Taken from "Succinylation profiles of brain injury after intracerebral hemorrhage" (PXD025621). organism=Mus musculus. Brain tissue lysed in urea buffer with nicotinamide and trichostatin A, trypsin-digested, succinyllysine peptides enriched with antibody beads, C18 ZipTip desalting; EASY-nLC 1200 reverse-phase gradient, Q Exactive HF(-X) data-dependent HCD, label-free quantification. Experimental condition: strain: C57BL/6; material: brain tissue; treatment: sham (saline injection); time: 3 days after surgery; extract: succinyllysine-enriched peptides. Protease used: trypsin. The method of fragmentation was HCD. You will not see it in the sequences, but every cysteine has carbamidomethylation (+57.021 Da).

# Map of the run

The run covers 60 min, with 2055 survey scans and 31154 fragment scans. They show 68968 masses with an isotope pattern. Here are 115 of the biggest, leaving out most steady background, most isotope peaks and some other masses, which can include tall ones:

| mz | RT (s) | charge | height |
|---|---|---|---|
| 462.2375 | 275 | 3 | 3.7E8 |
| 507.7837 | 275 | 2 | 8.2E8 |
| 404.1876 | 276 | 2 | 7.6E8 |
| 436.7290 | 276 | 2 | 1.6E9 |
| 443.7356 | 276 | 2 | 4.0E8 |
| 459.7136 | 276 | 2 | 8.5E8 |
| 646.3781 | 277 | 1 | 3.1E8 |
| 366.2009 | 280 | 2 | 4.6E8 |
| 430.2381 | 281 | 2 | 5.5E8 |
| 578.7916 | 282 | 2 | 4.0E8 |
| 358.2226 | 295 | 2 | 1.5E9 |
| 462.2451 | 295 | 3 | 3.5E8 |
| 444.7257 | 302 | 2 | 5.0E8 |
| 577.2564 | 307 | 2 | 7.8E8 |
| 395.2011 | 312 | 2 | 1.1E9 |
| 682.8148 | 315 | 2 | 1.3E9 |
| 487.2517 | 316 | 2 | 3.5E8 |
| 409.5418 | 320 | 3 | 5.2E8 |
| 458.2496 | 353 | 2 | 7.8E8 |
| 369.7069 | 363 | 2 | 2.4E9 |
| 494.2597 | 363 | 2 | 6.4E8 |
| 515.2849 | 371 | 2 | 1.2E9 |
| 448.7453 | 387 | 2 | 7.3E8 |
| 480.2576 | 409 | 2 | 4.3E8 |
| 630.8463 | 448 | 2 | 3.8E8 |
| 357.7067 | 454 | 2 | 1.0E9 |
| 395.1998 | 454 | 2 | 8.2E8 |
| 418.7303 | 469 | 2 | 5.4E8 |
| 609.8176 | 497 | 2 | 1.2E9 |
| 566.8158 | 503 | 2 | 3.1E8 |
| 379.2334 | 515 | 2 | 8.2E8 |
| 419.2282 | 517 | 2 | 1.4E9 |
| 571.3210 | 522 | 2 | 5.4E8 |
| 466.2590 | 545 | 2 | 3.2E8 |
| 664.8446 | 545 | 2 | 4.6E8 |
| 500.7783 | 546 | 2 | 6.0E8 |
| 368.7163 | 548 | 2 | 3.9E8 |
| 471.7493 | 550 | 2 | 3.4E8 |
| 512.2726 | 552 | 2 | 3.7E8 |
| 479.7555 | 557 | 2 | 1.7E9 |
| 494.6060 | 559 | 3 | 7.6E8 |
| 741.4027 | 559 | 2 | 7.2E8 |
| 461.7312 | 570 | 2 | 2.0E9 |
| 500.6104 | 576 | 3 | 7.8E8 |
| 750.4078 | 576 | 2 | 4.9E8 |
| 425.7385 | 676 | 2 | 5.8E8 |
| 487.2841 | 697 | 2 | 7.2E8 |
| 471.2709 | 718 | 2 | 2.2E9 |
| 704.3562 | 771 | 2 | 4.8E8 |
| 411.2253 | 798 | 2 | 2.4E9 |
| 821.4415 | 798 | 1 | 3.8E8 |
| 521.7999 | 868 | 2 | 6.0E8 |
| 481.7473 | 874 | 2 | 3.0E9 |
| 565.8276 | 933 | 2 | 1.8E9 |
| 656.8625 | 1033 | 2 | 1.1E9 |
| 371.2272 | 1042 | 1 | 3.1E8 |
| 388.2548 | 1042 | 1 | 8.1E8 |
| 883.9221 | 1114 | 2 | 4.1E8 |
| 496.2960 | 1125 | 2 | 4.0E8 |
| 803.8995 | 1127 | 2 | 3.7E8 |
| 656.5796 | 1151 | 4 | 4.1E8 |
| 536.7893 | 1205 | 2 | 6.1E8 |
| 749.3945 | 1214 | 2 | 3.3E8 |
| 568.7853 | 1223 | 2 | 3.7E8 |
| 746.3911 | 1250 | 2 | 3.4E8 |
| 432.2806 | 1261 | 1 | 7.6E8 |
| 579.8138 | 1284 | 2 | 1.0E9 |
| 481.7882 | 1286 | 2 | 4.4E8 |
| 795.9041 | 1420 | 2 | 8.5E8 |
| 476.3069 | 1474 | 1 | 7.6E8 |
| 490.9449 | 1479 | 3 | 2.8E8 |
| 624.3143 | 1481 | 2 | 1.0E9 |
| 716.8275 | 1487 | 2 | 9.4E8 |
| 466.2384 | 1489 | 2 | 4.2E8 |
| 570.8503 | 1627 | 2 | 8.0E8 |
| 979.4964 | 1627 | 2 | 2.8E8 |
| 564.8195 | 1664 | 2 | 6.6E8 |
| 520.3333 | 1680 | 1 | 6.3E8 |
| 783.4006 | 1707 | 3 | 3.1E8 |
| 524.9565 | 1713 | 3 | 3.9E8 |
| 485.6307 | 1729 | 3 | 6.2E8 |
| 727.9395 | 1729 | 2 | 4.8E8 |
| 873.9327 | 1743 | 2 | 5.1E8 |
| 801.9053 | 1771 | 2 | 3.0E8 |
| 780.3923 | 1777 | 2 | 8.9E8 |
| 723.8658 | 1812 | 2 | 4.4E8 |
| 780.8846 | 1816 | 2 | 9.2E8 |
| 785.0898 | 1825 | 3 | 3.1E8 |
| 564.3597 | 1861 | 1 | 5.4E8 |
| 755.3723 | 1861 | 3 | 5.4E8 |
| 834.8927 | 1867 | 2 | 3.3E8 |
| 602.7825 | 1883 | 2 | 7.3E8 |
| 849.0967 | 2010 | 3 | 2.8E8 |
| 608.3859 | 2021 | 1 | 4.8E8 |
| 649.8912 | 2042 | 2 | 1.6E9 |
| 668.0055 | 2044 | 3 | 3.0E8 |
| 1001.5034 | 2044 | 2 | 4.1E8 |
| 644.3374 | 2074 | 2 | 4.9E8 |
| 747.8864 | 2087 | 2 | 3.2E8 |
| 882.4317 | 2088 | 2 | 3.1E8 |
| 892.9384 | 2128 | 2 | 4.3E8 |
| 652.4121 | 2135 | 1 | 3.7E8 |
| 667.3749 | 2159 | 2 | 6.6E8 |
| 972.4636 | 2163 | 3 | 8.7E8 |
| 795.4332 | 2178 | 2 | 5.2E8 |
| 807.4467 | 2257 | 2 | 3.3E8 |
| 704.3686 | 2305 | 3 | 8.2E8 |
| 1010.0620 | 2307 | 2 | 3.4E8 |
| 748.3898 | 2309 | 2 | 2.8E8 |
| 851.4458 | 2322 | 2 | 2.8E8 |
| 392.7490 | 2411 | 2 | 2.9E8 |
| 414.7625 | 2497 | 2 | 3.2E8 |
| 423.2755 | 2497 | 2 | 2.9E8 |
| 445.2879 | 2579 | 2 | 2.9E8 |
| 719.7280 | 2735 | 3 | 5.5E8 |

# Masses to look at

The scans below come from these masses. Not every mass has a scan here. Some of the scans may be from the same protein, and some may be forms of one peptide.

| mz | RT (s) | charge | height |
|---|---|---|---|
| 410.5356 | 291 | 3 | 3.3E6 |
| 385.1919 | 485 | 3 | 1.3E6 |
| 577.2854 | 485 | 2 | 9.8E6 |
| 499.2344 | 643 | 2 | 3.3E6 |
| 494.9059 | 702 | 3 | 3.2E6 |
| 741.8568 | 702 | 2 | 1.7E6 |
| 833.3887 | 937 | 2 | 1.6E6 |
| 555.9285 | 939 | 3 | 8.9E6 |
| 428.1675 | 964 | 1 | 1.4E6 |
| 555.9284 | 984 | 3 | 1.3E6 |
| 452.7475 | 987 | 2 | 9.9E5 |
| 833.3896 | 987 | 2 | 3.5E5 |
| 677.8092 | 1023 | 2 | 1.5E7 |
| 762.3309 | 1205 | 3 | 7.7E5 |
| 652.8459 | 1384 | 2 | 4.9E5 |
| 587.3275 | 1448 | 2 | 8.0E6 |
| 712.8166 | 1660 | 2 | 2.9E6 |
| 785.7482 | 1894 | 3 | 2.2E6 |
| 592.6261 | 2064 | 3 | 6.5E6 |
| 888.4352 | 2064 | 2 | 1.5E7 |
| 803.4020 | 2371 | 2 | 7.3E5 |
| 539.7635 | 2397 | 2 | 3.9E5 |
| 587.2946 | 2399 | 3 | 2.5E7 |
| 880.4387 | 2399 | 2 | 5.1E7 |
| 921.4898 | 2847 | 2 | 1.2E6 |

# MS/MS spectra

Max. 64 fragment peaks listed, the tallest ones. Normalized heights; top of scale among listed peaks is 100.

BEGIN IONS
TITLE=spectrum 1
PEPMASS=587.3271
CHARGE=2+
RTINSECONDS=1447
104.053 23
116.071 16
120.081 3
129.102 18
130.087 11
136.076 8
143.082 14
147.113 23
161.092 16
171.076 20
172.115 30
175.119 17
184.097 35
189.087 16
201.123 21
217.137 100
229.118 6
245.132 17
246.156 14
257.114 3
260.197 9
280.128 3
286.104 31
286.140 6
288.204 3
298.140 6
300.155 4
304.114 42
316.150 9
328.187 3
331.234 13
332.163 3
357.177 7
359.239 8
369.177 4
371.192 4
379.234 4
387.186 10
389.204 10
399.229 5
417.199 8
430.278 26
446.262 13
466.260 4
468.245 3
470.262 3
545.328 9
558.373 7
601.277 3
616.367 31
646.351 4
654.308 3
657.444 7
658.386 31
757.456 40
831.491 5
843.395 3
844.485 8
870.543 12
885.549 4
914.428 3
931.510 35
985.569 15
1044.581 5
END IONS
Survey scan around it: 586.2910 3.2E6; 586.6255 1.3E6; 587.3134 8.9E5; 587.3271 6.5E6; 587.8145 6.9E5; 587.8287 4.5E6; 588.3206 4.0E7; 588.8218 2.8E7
Fragment annotation: 161.092 = a2; 171.076 = b2-H2O; 175.119 = y1; 189.087 = b2; 246.156 = y2; 286.104 = b3-H2O; 304.114 = b3; 328.187 = internal-DIV; 359.239 = y3; 379.234 = y6(2+); 389.204 = a4; 417.199 = b4; 430.278 = y4; 658.386 = y5; 757.456 = y6; 870.543 = y7; 985.569 = y8
Interpretation: STDIVK(succ)AIAR
P(correct): 0.99
From: NADH dehydrogenase [ubiquinone] flavoprotein 1, mitochondrial (Ndufv1, Q91YT0)

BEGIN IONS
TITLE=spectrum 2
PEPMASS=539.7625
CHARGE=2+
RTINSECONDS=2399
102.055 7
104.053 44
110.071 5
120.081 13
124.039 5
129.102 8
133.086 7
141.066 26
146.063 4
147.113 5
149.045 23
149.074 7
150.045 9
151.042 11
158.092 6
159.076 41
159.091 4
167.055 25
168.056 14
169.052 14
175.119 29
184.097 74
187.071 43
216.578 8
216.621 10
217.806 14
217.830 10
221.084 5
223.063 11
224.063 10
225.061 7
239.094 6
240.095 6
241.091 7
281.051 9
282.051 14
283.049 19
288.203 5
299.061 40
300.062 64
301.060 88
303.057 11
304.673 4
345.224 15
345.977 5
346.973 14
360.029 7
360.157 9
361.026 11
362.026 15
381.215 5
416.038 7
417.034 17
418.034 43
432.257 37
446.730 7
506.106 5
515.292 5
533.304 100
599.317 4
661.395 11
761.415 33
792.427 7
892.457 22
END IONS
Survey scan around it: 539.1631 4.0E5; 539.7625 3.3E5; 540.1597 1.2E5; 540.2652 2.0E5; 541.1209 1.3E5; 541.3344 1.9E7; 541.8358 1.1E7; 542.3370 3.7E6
Fragment annotation: 102.055 = immonium E; 104.053 = immonium M; 158.092 = y1-NH3; 159.076 = a2; 175.119 = y1; 187.071 = b2; 288.203 = y2; 345.224 = y3; 381.215 = y6(2+); 432.257 = y4; 446.730 = y7(2+); 515.292 = y5-H2O; 533.304 = y5; 761.415 = y6; 892.457 = y7
Interpretation: GEMK(succ)TSGLR
P(correct): 0.90
From: NADH dehydrogenase [ubiquinone] flavoprotein 1, mitochondrial (Ndufv1, Q91YT0)

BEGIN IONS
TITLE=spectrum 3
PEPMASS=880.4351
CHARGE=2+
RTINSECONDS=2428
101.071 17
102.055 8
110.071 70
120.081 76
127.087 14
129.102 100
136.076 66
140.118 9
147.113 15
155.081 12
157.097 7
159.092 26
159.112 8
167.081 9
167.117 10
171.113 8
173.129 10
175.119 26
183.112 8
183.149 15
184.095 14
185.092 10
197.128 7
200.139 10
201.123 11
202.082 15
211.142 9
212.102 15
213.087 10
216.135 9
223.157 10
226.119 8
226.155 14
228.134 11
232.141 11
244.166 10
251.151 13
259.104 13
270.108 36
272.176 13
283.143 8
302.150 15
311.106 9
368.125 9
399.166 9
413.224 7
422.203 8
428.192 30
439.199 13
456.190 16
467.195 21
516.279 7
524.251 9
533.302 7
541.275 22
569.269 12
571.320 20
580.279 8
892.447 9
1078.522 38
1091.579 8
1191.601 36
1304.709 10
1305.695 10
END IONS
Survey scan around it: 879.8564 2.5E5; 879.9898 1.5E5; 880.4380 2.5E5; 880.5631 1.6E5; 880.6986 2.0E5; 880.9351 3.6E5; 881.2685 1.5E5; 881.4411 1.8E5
Compared with scan 2, the neutral mass is about 681.35 Da heavier. Shared peaks include scan 2's y1, y5 and y7.
Fragment annotation: 102.055 = immonium E; 127.087 = a2; 155.081 = b2; 159.092 = immonium W; 175.119 = y1; 270.108 = b3; 399.166 = internal-PDW; 428.192 = a4; 456.190 = b4; 516.279 = y5-NH3; 533.302 = y5; 541.275 = a5; 569.269 = b5; 892.447 = y7; 1078.522 = y9; 1191.601 = y10
Interpretation: GPDWILGEMK(succ)TSGLR
P(correct): 0.99
From: NADH dehydrogenase [ubiquinone] flavoprotein 1, mitochondrial (Ndufv1, Q91YT0)

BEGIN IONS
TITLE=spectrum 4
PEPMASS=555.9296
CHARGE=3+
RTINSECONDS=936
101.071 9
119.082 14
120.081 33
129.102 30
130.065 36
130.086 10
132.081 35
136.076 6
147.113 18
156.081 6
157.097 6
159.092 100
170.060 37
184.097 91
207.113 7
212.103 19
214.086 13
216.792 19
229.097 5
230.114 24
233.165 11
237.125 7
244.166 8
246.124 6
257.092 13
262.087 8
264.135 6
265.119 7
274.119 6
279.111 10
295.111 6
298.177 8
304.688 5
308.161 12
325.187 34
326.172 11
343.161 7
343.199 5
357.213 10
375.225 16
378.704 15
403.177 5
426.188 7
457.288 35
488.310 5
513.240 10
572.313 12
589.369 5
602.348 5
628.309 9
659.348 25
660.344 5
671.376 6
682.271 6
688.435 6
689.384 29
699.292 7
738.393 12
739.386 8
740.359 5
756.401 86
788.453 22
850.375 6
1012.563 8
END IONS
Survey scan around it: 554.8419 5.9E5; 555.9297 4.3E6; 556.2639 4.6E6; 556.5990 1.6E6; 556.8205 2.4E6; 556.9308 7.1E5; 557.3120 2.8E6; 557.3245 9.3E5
Fragment annotation: 120.081 = immonium F; 129.102 = y1-H2O; 130.086 = y1-NH3; 147.113 = y1; 159.092 = immonium W; 244.166 = y2; 246.124 = a2; 274.119 = b2; 378.704 = y7(2+); 403.177 = b3-H2O; 457.288 = y4; 513.240 = internal-PSDGR; 572.313 = y5; 659.348 = y6; 682.271 = b5; 738.393 = y7-H2O; 756.401 = y7
Interpretation: WSFM(ox)NK(succ)PSDGRPK
P(correct): 0.99
From: NADH dehydrogenase [ubiquinone] flavoprotein 1, mitochondrial (Ndufv1, Q91YT0)

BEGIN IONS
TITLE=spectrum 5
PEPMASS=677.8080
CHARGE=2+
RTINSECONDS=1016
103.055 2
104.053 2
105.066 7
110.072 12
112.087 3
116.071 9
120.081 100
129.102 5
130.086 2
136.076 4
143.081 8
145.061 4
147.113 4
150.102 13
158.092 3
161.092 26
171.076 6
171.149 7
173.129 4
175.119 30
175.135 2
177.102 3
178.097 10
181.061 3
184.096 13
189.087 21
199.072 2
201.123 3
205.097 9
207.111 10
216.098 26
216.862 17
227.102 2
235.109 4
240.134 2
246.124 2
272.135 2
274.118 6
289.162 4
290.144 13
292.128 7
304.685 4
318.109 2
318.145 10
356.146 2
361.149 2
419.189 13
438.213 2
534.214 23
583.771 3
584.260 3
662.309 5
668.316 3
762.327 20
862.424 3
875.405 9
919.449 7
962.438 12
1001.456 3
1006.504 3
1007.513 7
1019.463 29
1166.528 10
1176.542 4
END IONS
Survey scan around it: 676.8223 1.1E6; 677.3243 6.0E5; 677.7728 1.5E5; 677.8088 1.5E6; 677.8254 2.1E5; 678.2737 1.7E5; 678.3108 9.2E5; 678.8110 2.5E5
Fragment annotation: 112.087 = immonium R-NH3; 120.081 = immonium F; 145.061 = internal-GS; 158.092 = y1-NH3; 161.092 = a2; 171.076 = b2-H2O; 173.129 = internal-SL-CO; 175.119 = y1; 177.102 = internal-FG-CO; 189.087 = b2; 201.123 = internal-SL; 205.097 = internal-FG; 207.111 = internal-SF-CO; 235.109 = internal-SF; 272.135 = y2-H2O; 274.118 = internal-SFG-H2O; 290.144 = y2; 292.128 = internal-SFG; 318.145 = b3-H2O; 419.189 = y3; 438.213 = y6(2+); 534.214 = y4; 583.771 = y9(2+); 762.327 = y5; 875.405 = y6; 962.438 = y7; 1001.456 = y8-H2O; 1019.463 = y8; 1166.528 = y9
Interpretation: TSFGSLK(succ)DEDR
P(correct): 0.99
From: NADH dehydrogenase [ubiquinone] flavoprotein 1, mitochondrial (Ndufv1, Q91YT0)

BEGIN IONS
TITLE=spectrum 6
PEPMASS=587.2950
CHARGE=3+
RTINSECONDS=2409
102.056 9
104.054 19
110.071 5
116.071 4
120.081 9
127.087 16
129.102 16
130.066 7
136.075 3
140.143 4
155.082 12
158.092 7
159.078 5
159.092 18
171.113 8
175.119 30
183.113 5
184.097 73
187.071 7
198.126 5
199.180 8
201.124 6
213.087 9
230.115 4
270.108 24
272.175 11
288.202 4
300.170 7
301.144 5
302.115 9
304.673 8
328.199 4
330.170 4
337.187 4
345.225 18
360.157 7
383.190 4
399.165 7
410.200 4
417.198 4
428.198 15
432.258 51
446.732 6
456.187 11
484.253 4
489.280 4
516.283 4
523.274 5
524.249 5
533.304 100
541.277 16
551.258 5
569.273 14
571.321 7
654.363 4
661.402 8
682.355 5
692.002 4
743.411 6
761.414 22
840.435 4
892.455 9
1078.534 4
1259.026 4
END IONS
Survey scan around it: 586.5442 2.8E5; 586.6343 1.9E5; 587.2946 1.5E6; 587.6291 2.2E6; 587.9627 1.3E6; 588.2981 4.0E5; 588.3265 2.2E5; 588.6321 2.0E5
Same neutral mass as scan 3, in a different charge state and at about the same time. Shared peaks include that scan's b2, b3, b4, b5, y1, y5 and y7.
Fragment annotation: 102.056 = immonium E; 104.054 = immonium M; 127.087 = a2; 155.082 = b2; 158.092 = y1-NH3; 159.078 = internal-GE-CO; 159.092 = immonium W; 171.113 = internal-LG; 175.119 = y1; 187.071 = internal-GE; 213.087 = internal-PD; 270.108 = b3; 272.175 = internal-WI-CO; 288.202 = y2; 300.170 = internal-WI; 302.115 = internal-DW; 328.199 = y3-NH3; 345.225 = y3; 360.157 = internal-MK(succ); 399.165 = internal-PDW; 417.198 = internal-K(succ)TS; 432.258 = y4; 446.732 = y7(2+); 456.187 = b4; 516.283 = y5-NH3; 533.304 = y5; 541.277 = a5; 551.258 = b5-H2O; 569.273 = b5; 654.363 = a6; 682.355 = b6; 743.411 = y6-H2O; 761.414 = y6; 892.455 = y7
Interpretation: GPDWILGEMK(succ)TSGLR
P(correct): 0.99
From: NADH dehydrogenase [ubiquinone] flavoprotein 1, mitochondrial (Ndufv1, Q91YT0)

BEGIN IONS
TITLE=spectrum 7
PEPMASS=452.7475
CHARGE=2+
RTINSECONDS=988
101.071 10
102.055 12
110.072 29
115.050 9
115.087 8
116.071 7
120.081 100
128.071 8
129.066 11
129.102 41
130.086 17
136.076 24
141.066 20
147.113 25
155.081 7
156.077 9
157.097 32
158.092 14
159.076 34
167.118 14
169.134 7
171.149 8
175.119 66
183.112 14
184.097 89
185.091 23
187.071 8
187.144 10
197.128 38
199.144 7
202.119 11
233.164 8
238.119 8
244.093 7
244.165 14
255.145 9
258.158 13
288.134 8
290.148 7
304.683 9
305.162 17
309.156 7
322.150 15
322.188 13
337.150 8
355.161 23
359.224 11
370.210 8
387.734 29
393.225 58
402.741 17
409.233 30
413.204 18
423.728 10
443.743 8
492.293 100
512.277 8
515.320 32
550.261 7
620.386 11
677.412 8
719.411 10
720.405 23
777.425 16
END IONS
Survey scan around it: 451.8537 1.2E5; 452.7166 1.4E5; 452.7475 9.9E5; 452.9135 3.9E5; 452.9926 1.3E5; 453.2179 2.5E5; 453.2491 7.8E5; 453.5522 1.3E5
Fragment annotation: 115.050 = b2; 120.081 = immonium F; 129.102 = y1-H2O; 130.086 = y1-NH3; 147.113 = y1; 158.092 = a3; 443.743 = precursor-H2O(2+); 515.320 = y5; 719.411 = y7
Interpretation: GGAGFPTGLK
P(correct): 0.70
From: NADH dehydrogenase [ubiquinone] flavoprotein 1, mitochondrial (Ndufv1, Q91YT0), if the peptide is right

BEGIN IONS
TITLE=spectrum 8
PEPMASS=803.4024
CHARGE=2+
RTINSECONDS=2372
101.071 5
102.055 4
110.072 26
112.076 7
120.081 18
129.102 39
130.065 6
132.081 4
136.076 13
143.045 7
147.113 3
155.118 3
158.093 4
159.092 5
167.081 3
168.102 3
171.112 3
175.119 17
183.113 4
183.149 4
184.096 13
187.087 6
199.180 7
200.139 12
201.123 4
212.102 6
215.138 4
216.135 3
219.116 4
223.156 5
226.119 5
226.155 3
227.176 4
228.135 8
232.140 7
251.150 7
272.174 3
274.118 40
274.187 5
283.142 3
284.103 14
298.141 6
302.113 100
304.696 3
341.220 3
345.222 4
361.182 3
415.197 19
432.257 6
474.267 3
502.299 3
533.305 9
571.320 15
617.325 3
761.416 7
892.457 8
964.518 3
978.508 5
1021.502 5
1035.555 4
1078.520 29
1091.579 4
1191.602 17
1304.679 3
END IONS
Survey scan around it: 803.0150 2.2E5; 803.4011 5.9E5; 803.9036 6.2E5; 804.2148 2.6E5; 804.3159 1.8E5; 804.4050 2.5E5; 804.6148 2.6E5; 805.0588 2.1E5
Against scan 3, the neutral mass is about 154.07 Da lighter. Shared peaks include scan 3's y1, y5, y7, y9 and y10. Shifted by that mass: that scan's b5 to 415.197 (b3 here).
Fragment annotation: 102.055 = immonium E; 158.093 = y1-NH3; 159.092 = immonium W; 171.112 = internal-LG; 175.119 = y1; 199.180 = internal-IL-CO; 227.176 = internal-IL; 274.118 = a2; 284.103 = b2-H2O; 302.113 = b2; 345.222 = y3; 415.197 = b3; 432.257 = y4; 533.305 = y5; 761.416 = y6; 892.457 = y7; 1021.502 = y8; 1078.520 = y9; 1191.602 = y10; 1304.679 = y11
Interpretation: DWILGEMK(succ)TSGLR
P(correct): 0.90
From: NADH dehydrogenase [ubiquinone] flavoprotein 1, mitochondrial (Ndufv1, Q91YT0)

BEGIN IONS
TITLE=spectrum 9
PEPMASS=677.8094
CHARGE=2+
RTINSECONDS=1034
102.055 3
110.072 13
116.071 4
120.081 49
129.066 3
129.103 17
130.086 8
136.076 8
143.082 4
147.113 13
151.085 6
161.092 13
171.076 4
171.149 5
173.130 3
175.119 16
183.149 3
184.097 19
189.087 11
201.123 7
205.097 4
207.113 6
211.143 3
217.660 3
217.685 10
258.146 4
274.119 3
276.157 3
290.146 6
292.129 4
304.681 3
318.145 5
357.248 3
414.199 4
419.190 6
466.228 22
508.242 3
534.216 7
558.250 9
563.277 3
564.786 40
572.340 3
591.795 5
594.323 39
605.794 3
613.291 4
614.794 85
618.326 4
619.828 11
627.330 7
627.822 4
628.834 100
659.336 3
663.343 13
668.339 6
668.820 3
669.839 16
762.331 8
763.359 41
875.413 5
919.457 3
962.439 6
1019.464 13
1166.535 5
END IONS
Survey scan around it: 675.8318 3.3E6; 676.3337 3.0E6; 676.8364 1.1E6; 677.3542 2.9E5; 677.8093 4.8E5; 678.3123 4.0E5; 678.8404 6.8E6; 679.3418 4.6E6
The same precursor as scan 5 and at about the same time. Shared peaks include scan 5's y2, y3, y4, y5, y6, y7, y8 and y9.
Fragment annotation: 102.055 = immonium E; 120.081 = immonium F; 161.092 = a2; 171.076 = b2-H2O; 175.119 = y1; 189.087 = b2; 258.146 = internal-GSL; 274.119 = internal-SFG-H2O; 290.146 = y2; 292.129 = internal-SFG; 318.145 = b3-H2O; 419.190 = y3; 534.216 = y4; 762.331 = y5; 875.413 = y6; 962.439 = y7; 1019.464 = y8; 1166.535 = y9
Interpretation: TSFGSLK(succ)DEDR
P(correct): 0.99
From: NADH dehydrogenase [ubiquinone] flavoprotein 1, mitochondrial (Ndufv1, Q91YT0)

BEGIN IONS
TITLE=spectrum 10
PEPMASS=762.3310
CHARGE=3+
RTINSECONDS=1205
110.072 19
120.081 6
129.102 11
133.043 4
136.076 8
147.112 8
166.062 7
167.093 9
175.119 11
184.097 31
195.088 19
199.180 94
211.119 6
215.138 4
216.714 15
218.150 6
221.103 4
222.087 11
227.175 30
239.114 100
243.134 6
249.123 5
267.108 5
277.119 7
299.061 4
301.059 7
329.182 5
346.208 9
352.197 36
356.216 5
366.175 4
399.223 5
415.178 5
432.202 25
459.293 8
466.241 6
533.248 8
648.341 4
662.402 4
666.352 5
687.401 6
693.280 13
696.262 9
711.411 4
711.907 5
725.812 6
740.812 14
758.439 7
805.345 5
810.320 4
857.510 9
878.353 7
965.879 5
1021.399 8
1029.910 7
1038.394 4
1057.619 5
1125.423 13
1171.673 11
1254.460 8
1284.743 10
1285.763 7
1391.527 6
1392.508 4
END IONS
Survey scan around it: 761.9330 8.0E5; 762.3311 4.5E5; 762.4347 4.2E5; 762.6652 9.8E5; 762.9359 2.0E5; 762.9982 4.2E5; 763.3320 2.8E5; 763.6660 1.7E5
Fragment annotation: 110.072 = immonium H; 120.081 = immonium F; 133.043 = immonium C(cam); 136.076 = immonium Y; 175.119 = y1; 199.180 = a2; 215.138 = internal-IE-CO; 227.175 = b2; 239.114 = internal-HE-CO; 243.134 = internal-IE; 249.123 = internal-EF-CO; 267.108 = internal-HE; 277.119 = internal-EF; 356.216 = b3; 366.175 = internal-K(succ)H; 415.178 = y3-NH3; 432.202 = y3; 533.248 = y4; 648.341 = b5-H2O; 666.352 = b5; 693.280 = y5; 696.262 = y11(2+); 810.320 = y12(2+); 878.353 = y7; 1021.399 = y15-NH3(2+); 1029.910 = y15(2+); 1038.394 = y8; 1125.423 = y9; 1254.460 = y10; 1391.527 = y11
Interpretation: LIEFYK(succ)HESCGQCTPCR
P(correct): 0.99
From: NADH dehydrogenase [ubiquinone] flavoprotein 1, mitochondrial (Ndufv1, Q91YT0)

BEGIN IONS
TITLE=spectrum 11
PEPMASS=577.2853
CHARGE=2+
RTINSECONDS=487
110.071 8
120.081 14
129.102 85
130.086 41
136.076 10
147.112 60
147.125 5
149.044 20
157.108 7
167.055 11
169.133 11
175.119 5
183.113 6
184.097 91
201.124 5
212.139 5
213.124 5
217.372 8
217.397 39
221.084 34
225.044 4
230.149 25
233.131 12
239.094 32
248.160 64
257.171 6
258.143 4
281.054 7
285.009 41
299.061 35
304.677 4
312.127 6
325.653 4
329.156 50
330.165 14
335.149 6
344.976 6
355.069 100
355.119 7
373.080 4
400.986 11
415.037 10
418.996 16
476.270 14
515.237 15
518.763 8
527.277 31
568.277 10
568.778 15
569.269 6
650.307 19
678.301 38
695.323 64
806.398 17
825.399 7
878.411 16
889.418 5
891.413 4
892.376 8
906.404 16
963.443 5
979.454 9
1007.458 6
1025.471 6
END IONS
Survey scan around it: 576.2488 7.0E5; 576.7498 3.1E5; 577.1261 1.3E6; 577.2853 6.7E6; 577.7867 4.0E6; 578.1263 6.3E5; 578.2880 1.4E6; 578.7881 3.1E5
Fragment annotation: 129.102 = y1-H2O; 130.086 = y1-NH3; 136.076 = immonium Y; 147.112 = y1; 230.149 = y2-H2O; 248.160 = y2; 312.127 = b3-NH3; 329.156 = b3; 476.270 = y3; 515.237 = b4; 568.277 = precursor-H2O(2+); 568.778 = precursor-NH3(2+); 650.307 = a5; 678.301 = b5; 878.411 = a6; 906.404 = b6; 979.454 = y7-H2O; 1007.458 = b7
Interpretation: RGDWYK(succ)TK
P(correct): 0.99
From: NADH dehydrogenase [ubiquinone] flavoprotein 1, mitochondrial (Ndufv1, Q91YT0)

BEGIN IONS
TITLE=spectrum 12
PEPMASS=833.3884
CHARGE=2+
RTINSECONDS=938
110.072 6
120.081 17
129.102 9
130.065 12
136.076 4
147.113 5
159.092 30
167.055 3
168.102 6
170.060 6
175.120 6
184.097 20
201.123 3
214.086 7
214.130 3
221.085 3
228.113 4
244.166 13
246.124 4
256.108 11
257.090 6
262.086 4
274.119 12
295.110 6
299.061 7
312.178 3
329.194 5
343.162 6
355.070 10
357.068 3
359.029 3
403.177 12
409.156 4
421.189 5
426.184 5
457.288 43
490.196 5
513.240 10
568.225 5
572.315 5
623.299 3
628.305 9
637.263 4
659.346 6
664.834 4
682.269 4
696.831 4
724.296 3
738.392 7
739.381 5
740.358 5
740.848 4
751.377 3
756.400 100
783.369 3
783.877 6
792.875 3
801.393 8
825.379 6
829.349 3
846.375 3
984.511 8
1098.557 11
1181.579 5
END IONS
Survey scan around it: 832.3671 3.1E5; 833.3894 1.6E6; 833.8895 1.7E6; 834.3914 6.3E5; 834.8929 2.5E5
The same neutral mass as scan 4, in a different charge state and at about the same time. Recurring here: scan 4's b2, b5, y1, y2, y4, y5, y6 and y7.
Fragment annotation: 120.081 = immonium F; 129.102 = y1-H2O; 147.113 = y1; 159.092 = immonium W; 214.130 = internal-GR; 244.166 = y2; 246.124 = a2; 256.108 = b2-H2O; 262.086 = internal-M(ox)N; 274.119 = b2; 295.110 = internal-FM(ox); 343.162 = internal-NK(succ); 403.177 = b3-H2O; 409.156 = internal-FM(ox)N; 421.189 = b3; 457.288 = y4; 490.196 = internal-M(ox)NK(succ); 513.240 = internal-PSDGR; 568.225 = b4; 572.315 = y5; 623.299 = y10(2+); 637.263 = internal-FM(ox)NK(succ); 659.346 = y6; 664.834 = y11-CH4SO(2+); 682.269 = b5; 696.831 = y11(2+); 738.392 = y7-H2O; 739.381 = y7-NH3; 740.358 = y12(2+); 756.400 = y7; 801.393 = precursor-CH4SO(2+); 846.375 = b6-CH4SO; 984.511 = y8; 1098.557 = y9
Interpretation: WSFM(ox)NK(succ)PSDGRPK
P(correct): 0.99
From: NADH dehydrogenase [ubiquinone] flavoprotein 1, mitochondrial (Ndufv1, Q91YT0)

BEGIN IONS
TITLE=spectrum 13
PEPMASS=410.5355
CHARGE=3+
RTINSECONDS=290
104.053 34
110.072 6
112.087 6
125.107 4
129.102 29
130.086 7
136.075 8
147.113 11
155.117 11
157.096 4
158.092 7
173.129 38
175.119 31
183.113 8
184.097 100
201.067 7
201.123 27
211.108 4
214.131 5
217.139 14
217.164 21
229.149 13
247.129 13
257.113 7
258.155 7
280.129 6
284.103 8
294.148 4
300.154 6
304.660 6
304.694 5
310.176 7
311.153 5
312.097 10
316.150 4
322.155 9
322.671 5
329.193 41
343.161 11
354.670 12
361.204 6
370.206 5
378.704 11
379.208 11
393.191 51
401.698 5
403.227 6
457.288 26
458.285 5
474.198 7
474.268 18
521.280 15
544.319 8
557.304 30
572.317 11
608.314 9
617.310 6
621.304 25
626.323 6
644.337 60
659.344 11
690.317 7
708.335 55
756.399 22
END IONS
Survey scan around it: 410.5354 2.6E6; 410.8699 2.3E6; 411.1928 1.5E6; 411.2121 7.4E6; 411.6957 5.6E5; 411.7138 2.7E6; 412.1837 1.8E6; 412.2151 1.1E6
Compared with scan 12, the neutral mass is about 436.18 Da lighter. The peaks in common include that scan's y1, y4, y5, y6 and y7.
Fragment annotation: 104.053 = immonium M; 112.087 = immonium R-NH3; 129.102 = y1-H2O; 130.086 = y1-NH3; 147.113 = y1; 229.149 = y4(2+); 378.704 = y7(2+); 457.288 = y4; 474.198 = b3; 572.317 = y5; 659.344 = y6; 756.399 = y7
Interpretation: MNK(succ)PSDGRPK
P(correct): 0.90
From: NADH dehydrogenase [ubiquinone] flavoprotein 1, mitochondrial (Ndufv1, Q91YT0)

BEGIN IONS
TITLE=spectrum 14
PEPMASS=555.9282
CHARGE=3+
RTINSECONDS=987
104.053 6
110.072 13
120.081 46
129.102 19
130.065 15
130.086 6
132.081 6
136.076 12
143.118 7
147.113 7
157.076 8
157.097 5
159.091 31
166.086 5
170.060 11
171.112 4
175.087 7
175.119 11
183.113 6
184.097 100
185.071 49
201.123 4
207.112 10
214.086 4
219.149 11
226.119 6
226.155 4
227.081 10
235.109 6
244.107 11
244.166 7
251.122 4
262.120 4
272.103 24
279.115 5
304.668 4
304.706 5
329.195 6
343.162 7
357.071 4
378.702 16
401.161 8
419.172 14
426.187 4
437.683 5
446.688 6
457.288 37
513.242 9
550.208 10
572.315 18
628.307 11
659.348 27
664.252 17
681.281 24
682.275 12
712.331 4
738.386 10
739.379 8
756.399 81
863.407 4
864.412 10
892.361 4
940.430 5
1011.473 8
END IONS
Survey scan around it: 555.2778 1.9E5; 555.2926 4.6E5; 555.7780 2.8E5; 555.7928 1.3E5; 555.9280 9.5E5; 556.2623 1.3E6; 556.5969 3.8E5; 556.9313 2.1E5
Same neutral mass as scan 12, in a different charge state. Shared peaks include that scan's y1, y2, y4, y5, y6 and y7.
Fragment annotation: 104.053 = immonium M; 120.081 = immonium F; 129.102 = y1-H2O; 130.086 = y1-NH3; 147.113 = y1; 159.091 = immonium W; 207.112 = internal-SF-CO; 226.155 = y2-H2O; 235.109 = internal-SF; 244.166 = y2; 343.162 = internal-NK(succ); 378.702 = y7(2+); 446.688 = b6-H2O(2+); 457.288 = y4; 513.242 = internal-PSDGR; 550.208 = b4-H2O; 572.315 = y5; 659.348 = y6; 664.252 = b5-H2O; 738.386 = y7-H2O; 739.379 = y7-NH3; 756.399 = y7; 892.361 = b6-H2O
Interpretation: WSFM(ox)NK(succ)PSDGRPK
P(correct): 0.98
From: NADH dehydrogenase [ubiquinone] flavoprotein 1, mitochondrial (Ndufv1, Q91YT0)

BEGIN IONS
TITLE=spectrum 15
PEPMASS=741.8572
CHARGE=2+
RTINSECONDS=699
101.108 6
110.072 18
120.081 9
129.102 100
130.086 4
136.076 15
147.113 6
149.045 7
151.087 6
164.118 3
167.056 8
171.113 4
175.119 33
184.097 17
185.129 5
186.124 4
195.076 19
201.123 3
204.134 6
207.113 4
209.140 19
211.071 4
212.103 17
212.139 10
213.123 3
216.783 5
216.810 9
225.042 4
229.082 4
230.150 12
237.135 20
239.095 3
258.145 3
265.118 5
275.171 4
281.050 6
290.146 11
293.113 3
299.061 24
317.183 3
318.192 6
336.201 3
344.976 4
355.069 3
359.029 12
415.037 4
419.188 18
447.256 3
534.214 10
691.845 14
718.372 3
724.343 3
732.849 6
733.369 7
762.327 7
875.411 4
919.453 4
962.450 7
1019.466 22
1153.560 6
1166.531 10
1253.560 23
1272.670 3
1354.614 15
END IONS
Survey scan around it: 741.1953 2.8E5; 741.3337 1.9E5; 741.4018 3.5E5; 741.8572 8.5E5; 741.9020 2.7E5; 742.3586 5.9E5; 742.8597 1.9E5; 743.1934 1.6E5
Compared with scan 9, the neutral mass is about 128.10 Da heavier. Shared peaks include that scan's y2, y3, y4, y5, y6, y7, y8 and y9. Shifted by that mass: scan 9's b2 to 317.183 (b3 here).
Fragment annotation: 101.108 = a1; 120.081 = immonium F; 175.119 = y1; 212.139 = b2-H2O; 213.123 = b2-NH3; 230.150 = b2; 258.145 = internal-GSL; 290.146 = y2; 317.183 = b3; 419.188 = y3; 534.214 = y4; 732.849 = precursor-H2O(2+); 762.327 = y5; 875.411 = y6; 962.450 = y7; 1019.466 = y8; 1166.531 = y9; 1253.560 = y10; 1354.614 = y11
Interpretation: KTSFGSLK(succ)DEDR
P(correct): 0.99
From: NADH dehydrogenase [ubiquinone] flavoprotein 1, mitochondrial (Ndufv1, Q91YT0)

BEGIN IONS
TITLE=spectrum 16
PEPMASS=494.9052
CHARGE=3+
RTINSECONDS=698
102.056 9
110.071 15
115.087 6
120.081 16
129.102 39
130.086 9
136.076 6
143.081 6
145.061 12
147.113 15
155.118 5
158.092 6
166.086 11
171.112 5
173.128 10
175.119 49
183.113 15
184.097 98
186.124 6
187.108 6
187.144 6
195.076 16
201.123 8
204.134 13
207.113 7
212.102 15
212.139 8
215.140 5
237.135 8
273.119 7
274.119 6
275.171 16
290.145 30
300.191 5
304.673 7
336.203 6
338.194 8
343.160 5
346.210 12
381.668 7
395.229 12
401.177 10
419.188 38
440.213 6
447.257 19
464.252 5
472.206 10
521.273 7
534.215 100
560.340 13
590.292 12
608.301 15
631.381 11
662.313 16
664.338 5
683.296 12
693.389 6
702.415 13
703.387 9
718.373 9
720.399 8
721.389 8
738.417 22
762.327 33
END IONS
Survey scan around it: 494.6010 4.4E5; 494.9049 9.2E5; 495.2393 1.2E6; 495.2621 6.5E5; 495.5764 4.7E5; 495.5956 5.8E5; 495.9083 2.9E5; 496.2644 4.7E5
Same neutral mass as scan 15, at another charge and at about the same time. The peaks in common include that scan's y1, y2, y3, y4 and y5.
Fragment annotation: 102.056 = immonium E; 120.081 = immonium F; 158.092 = y1-NH3; 175.119 = y1; 212.139 = b2-H2O; 273.119 = y2-NH3; 290.145 = y2; 381.668 = y5(2+); 401.177 = y3-H2O; 419.188 = y3; 464.252 = b4; 521.273 = b5; 534.215 = y4; 590.292 = b6-H2O; 608.301 = b6; 693.389 = a7; 703.387 = b7-H2O; 721.389 = b7; 762.327 = y5
Interpretation: KTSFGSLK(succ)DEDR
P(correct): 0.99
From: NADH dehydrogenase [ubiquinone] flavoprotein 1, mitochondrial (Ndufv1, Q91YT0)

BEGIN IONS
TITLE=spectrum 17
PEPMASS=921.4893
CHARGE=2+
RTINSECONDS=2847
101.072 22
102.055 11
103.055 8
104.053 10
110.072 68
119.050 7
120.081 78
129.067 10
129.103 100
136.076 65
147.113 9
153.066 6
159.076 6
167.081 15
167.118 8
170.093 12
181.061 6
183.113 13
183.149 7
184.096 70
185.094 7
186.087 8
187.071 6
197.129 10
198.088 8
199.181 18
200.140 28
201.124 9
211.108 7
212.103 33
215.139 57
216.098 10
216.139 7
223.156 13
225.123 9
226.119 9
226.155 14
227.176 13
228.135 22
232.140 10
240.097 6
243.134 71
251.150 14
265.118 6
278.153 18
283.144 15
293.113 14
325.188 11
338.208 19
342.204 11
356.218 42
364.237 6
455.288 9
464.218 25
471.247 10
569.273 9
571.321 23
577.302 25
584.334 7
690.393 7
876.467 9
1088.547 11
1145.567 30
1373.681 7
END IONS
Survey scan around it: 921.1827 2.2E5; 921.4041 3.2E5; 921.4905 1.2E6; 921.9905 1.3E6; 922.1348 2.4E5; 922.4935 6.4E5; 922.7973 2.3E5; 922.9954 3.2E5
Fragment annotation: 102.055 = a1; 104.053 = immonium M; 129.103 = y1-H2O; 147.113 = y1; 215.139 = a2; 225.123 = b2-H2O; 243.134 = b2; 278.153 = y2; 338.208 = b3-H2O; 356.218 = b3; 455.288 = internal-LLK(succ); 464.218 = y4; 577.302 = y5; 690.393 = y6; 876.467 = y7; 1088.547 = y9; 1145.567 = y10; 1373.681 = y11
Interpretation: EILLK(succ)GPDWILGEMK
P(correct): 0.99
From: NADH dehydrogenase [ubiquinone] flavoprotein 1, mitochondrial (Ndufv1, Q91YT0)

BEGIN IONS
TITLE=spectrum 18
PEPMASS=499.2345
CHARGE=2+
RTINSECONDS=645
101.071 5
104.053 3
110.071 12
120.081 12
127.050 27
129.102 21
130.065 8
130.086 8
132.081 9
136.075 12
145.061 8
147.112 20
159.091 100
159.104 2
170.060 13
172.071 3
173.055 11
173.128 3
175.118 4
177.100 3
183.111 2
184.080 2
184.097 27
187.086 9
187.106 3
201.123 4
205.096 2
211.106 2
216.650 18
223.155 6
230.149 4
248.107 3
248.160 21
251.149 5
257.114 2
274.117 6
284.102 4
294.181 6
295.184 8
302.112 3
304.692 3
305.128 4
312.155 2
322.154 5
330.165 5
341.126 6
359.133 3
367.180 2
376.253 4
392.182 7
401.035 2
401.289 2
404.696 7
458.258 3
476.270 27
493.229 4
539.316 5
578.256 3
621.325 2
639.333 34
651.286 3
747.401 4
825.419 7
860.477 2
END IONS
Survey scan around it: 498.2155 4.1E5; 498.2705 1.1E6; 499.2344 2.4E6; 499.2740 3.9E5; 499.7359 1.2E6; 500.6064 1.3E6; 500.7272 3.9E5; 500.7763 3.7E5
Relative to scan 11, this peptide measures about 156.10 Da lighter. Shared peaks include that scan's y1, y2 and y3. Shifted by that mass: that scan's b3 to 173.055 (b2 here), b4 to 359.133 (b3 here).
Fragment annotation: 129.102 = y1-H2O; 130.086 = y1-NH3; 136.075 = immonium Y; 145.061 = a2; 147.112 = y1; 159.091 = immonium W; 173.055 = b2; 230.149 = y2-H2O; 248.160 = y2; 274.117 = internal-DW-CO; 302.112 = internal-DW; 312.155 = internal-K(succ)T-H2O; 330.165 = internal-K(succ)T; 341.126 = b3-H2O; 359.133 = b3; 392.182 = internal-YK(succ); 404.696 = y5-NH3(2+); 458.258 = y3-H2O; 476.270 = y3; 493.229 = internal-YK(succ)T; 578.256 = internal-WYK(succ); 621.325 = y4-H2O; 639.333 = y4; 825.419 = y5
Interpretation: GDWYK(succ)TK
P(correct): 0.99
From: NADH dehydrogenase [ubiquinone] flavoprotein 1, mitochondrial (Ndufv1, Q91YT0)

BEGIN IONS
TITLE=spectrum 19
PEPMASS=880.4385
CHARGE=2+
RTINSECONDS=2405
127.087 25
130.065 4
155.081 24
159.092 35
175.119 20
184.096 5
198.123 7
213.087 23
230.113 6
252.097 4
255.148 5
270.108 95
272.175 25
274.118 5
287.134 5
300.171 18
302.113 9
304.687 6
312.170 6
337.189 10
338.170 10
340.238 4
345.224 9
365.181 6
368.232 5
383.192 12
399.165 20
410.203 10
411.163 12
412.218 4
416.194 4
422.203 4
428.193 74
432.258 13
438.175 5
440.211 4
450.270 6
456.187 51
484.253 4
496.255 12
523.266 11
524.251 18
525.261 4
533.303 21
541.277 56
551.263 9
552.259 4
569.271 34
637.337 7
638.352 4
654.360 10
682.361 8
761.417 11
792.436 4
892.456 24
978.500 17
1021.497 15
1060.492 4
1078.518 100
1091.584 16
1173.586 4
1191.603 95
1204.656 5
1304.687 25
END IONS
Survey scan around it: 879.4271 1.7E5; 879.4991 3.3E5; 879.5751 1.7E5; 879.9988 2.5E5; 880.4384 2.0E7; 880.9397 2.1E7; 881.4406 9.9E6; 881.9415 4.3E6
Same neutral mass as scan 6, at another charge and at about the same time. The peaks in common include scan 6's b5, b6, y1, y3, y4, y5, y6 and y7.
Fragment annotation: 127.087 = a2; 155.081 = b2; 159.092 = immonium W; 175.119 = y1; 213.087 = internal-PD; 252.097 = b3-H2O; 270.108 = b3; 272.175 = internal-WI-CO; 274.118 = internal-DW-CO; 300.171 = internal-WI; 302.113 = internal-DW; 345.224 = y3; 399.165 = internal-PDW; 428.193 = a4; 432.258 = y4; 438.175 = b4-H2O; 456.187 = b4; 533.303 = y5; 541.277 = a5; 551.263 = b5-H2O; 569.271 = b5; 654.360 = a6; 682.361 = b6; 761.417 = y6; 892.456 = y7; 1021.497 = y8; 1078.518 = y9; 1173.586 = y10-H2O; 1191.603 = y10; 1304.687 = y11
Interpretation: GPDWILGEMK(succ)TSGLR
P(correct): 0.99
From: NADH dehydrogenase [ubiquinone] flavoprotein 1, mitochondrial (Ndufv1, Q91YT0)

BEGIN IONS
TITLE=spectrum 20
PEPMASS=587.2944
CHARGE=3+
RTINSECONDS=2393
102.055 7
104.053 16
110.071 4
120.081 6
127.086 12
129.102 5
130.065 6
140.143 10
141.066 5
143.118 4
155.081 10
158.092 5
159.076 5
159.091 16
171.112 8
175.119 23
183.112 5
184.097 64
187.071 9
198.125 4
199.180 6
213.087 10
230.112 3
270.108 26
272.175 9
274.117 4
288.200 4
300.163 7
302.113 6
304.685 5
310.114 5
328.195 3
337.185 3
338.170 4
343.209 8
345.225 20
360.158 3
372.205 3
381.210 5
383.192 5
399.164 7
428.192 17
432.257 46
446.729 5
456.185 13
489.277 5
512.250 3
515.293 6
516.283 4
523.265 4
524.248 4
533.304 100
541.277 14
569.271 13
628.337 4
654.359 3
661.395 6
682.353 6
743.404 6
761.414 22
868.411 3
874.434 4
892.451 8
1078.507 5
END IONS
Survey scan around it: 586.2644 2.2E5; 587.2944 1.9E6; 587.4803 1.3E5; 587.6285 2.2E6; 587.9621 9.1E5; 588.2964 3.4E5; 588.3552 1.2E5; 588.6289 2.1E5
The same neutral mass as scan 19, in a different charge state and at about the same time. The peaks in common include that scan's b6, y1, y3, y4, y5, y6, y7 and y9.
Fragment annotation: 102.055 = immonium E; 104.053 = immonium M; 127.086 = a2; 143.118 = internal-LG-CO; 155.081 = b2; 158.092 = y1-NH3; 159.076 = internal-GE-CO; 159.091 = immonium W; 171.112 = internal-LG; 175.119 = y1; 187.071 = internal-GE; 213.087 = internal-PD; 270.108 = b3; 274.117 = internal-DW-CO; 288.200 = y2; 302.113 = internal-DW; 328.195 = y3-NH3; 345.225 = y3; 360.158 = internal-MK(succ); 372.205 = y6-H2O(2+); 381.210 = y6(2+); 399.164 = internal-PDW; 428.192 = a4; 432.257 = y4; 446.729 = y7(2+); 456.185 = b4; 512.250 = internal-PDWI; 515.293 = y5-H2O; 516.283 = y5-NH3; 533.304 = y5; 541.277 = a5; 569.271 = b5; 654.359 = a6; 682.353 = b6; 743.404 = y6-H2O; 761.414 = y6; 868.411 = b8; 874.434 = y7-H2O; 892.451 = y7; 1078.507 = y9
Interpretation: GPDWILGEMK(succ)TSGLR
P(correct): 0.99
From: NADH dehydrogenase [ubiquinone] flavoprotein 1, mitochondrial (Ndufv1, Q91YT0)

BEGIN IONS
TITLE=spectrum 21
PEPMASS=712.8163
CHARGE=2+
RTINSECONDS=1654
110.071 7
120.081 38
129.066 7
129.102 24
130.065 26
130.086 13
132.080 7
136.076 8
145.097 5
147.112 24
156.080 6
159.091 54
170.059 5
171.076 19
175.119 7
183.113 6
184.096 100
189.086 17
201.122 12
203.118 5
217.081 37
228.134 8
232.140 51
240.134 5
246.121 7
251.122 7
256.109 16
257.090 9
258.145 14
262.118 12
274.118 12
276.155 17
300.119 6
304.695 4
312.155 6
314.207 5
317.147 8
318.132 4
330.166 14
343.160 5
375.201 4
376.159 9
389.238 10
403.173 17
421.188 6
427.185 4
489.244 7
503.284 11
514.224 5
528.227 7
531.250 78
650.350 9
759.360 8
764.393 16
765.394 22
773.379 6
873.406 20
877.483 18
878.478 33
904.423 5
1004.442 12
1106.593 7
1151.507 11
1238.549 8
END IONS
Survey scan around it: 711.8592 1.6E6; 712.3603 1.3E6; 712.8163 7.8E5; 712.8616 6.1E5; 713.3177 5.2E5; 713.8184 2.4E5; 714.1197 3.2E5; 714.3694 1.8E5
Fragment annotation: 120.081 = immonium F; 159.091 = immonium W; 175.119 = y1; 232.140 = y2; 246.121 = a2; 256.109 = b2-H2O; 274.118 = b2; 300.119 = internal-PSD; 403.173 = b3-H2O; 421.188 = b3; 514.224 = y5-NH3; 528.227 = internal-K(succ)PSD; 531.250 = y5; 759.360 = y6; 873.406 = y7; 1004.442 = y8; 1151.507 = y9; 1238.549 = y10
Interpretation: WSFMNK(succ)PSDGR
P(correct): 0.99
From: NADH dehydrogenase [ubiquinone] flavoprotein 1, mitochondrial (Ndufv1, Q91YT0)

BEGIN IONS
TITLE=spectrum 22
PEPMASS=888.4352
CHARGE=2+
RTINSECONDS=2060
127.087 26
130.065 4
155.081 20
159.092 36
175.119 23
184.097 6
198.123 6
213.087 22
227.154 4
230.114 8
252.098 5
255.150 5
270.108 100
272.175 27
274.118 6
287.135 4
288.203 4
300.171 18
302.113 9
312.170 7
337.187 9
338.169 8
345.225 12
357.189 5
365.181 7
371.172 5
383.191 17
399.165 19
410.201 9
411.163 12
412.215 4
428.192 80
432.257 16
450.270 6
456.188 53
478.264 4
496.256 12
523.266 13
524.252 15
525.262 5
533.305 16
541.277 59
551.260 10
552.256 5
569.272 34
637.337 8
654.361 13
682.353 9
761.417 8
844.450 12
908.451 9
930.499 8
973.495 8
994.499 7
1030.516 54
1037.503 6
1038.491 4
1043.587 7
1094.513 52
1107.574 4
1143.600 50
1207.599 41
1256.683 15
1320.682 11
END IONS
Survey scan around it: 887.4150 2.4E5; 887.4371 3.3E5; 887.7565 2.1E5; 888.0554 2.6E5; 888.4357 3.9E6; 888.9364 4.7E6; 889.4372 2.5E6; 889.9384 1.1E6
Against scan 6, this peptide measures about 15.99 Da heavier. Shared peaks include scan 6's b5, b6, y1, y2, y3, y4, y5 and y6. Shifted by that mass: that scan's y7 to 908.451.
Fragment annotation: 127.087 = a2; 155.081 = b2; 159.092 = immonium W; 175.119 = y1; 213.087 = internal-PD; 252.098 = b3-H2O; 270.108 = b3; 272.175 = internal-WI-CO; 274.118 = internal-DW-CO; 288.203 = y2; 300.171 = internal-WI; 302.113 = internal-DW; 345.225 = y3; 399.165 = internal-PDW; 428.192 = a4; 432.257 = y4; 456.188 = b4; 533.305 = y5; 541.277 = a5; 551.260 = b5-H2O; 569.272 = b5; 654.361 = a6; 682.353 = b6; 761.417 = y6; 844.450 = y7-CH4SO; 908.451 = y7; 973.495 = y8-CH4SO; 1030.516 = y9-CH4SO; 1094.513 = y9; 1143.600 = y10-CH4SO; 1207.599 = y10; 1256.683 = y11-CH4SO; 1320.682 = y11
Interpretation: GPDWILGEM(ox)K(succ)TSGLR
P(correct): 0.99
From: NADH dehydrogenase [ubiquinone] flavoprotein 1, mitochondrial (Ndufv1, Q91YT0)

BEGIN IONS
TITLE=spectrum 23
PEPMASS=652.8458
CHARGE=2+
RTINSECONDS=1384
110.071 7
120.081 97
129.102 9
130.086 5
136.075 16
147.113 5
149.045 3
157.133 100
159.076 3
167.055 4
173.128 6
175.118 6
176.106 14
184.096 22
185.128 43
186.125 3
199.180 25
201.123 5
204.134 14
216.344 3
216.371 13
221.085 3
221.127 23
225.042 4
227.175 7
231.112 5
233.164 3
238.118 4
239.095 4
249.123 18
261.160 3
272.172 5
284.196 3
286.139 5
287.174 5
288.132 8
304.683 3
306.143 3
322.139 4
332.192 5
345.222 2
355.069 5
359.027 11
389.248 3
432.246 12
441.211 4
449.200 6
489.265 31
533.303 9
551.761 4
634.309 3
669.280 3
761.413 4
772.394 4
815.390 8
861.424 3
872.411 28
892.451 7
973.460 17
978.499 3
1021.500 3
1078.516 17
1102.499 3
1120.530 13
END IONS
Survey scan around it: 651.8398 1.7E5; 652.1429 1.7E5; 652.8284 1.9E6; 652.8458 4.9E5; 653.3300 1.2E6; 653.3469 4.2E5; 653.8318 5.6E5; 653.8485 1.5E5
Fragment annotation: 175.118 = y1; 199.180 = a2; 227.175 = b2; 284.196 = b3; 345.222 = y3; 533.303 = y5; 761.413 = y6; 772.394 = b6; 892.451 = y7; 1021.500 = y8; 1078.516 = y9
Interpretation: ILGEMK(succ)TSGLR
P(correct): 0.40
From: NADH dehydrogenase [ubiquinone] flavoprotein 1, mitochondrial (Ndufv1, Q91YT0), if the peptide is right

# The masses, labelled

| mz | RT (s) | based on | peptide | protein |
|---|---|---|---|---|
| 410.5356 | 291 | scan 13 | MNK(succ)PSDGRPK | Ndufv1 |
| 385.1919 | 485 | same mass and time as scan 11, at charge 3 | RGDWYK(succ)TK | Ndufv1 |
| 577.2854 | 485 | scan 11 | RGDWYK(succ)TK | Ndufv1 |
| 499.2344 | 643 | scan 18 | GDWYK(succ)TK | Ndufv1 |
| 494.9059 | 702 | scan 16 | KTSFGSLK(succ)DEDR | Ndufv1 |
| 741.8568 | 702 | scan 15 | KTSFGSLK(succ)DEDR | Ndufv1 |
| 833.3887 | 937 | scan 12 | WSFM(ox)NK(succ)PSDGRPK | Ndufv1 |
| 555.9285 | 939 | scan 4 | WSFM(ox)NK(succ)PSDGRPK | Ndufv1 |
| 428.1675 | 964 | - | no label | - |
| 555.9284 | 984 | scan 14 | WSFM(ox)NK(succ)PSDGRPK | Ndufv1 |
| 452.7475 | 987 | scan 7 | GGAGFPTGLK (uncertain) | Ndufv1, if the peptide is right |
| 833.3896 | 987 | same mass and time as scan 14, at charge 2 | WSFM(ox)NK(succ)PSDGRPK | Ndufv1 |
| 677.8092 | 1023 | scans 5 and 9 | TSFGSLK(succ)DEDR | Ndufv1 |
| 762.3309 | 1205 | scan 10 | LIEFYK(succ)HESCGQCTPCR | Ndufv1 |
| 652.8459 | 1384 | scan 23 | ILGEMK(succ)TSGLR (only a guess) | Ndufv1, if the peptide is right |
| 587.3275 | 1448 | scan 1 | STDIVK(succ)AIAR | Ndufv1 |
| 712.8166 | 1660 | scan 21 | WSFMNK(succ)PSDGR | Ndufv1 |
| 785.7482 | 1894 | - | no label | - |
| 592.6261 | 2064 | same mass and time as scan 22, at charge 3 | GPDWILGEM(ox)K(succ)TSGLR | Ndufv1 |
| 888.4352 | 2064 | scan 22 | GPDWILGEM(ox)K(succ)TSGLR | Ndufv1 |
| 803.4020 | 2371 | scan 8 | DWILGEMK(succ)TSGLR | Ndufv1 |
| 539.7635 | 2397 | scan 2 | GEMK(succ)TSGLR | Ndufv1 |
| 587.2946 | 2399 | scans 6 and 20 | GPDWILGEMK(succ)TSGLR | Ndufv1 |
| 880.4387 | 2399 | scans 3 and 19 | GPDWILGEMK(succ)TSGLR | Ndufv1 |
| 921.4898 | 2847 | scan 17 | EILLK(succ)GPDWILGEMK | Ndufv1 |

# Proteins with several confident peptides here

- Scans 1, 2, 3, 4, 5, 6, 8, 9, 10, 11, 12, 13, 14, 15, 16, 17, 18, 19, 20, 21 and 22: 13 peptides of NADH dehydrogenase [ubiquinone] flavoprotein 1, mitochondrial (Ndufv1, Q91YT0). These scans cover residues 29-40, 59-86, 99-111 and 360-386 of its 464 residues. Scans 7 and 23 may belong here too.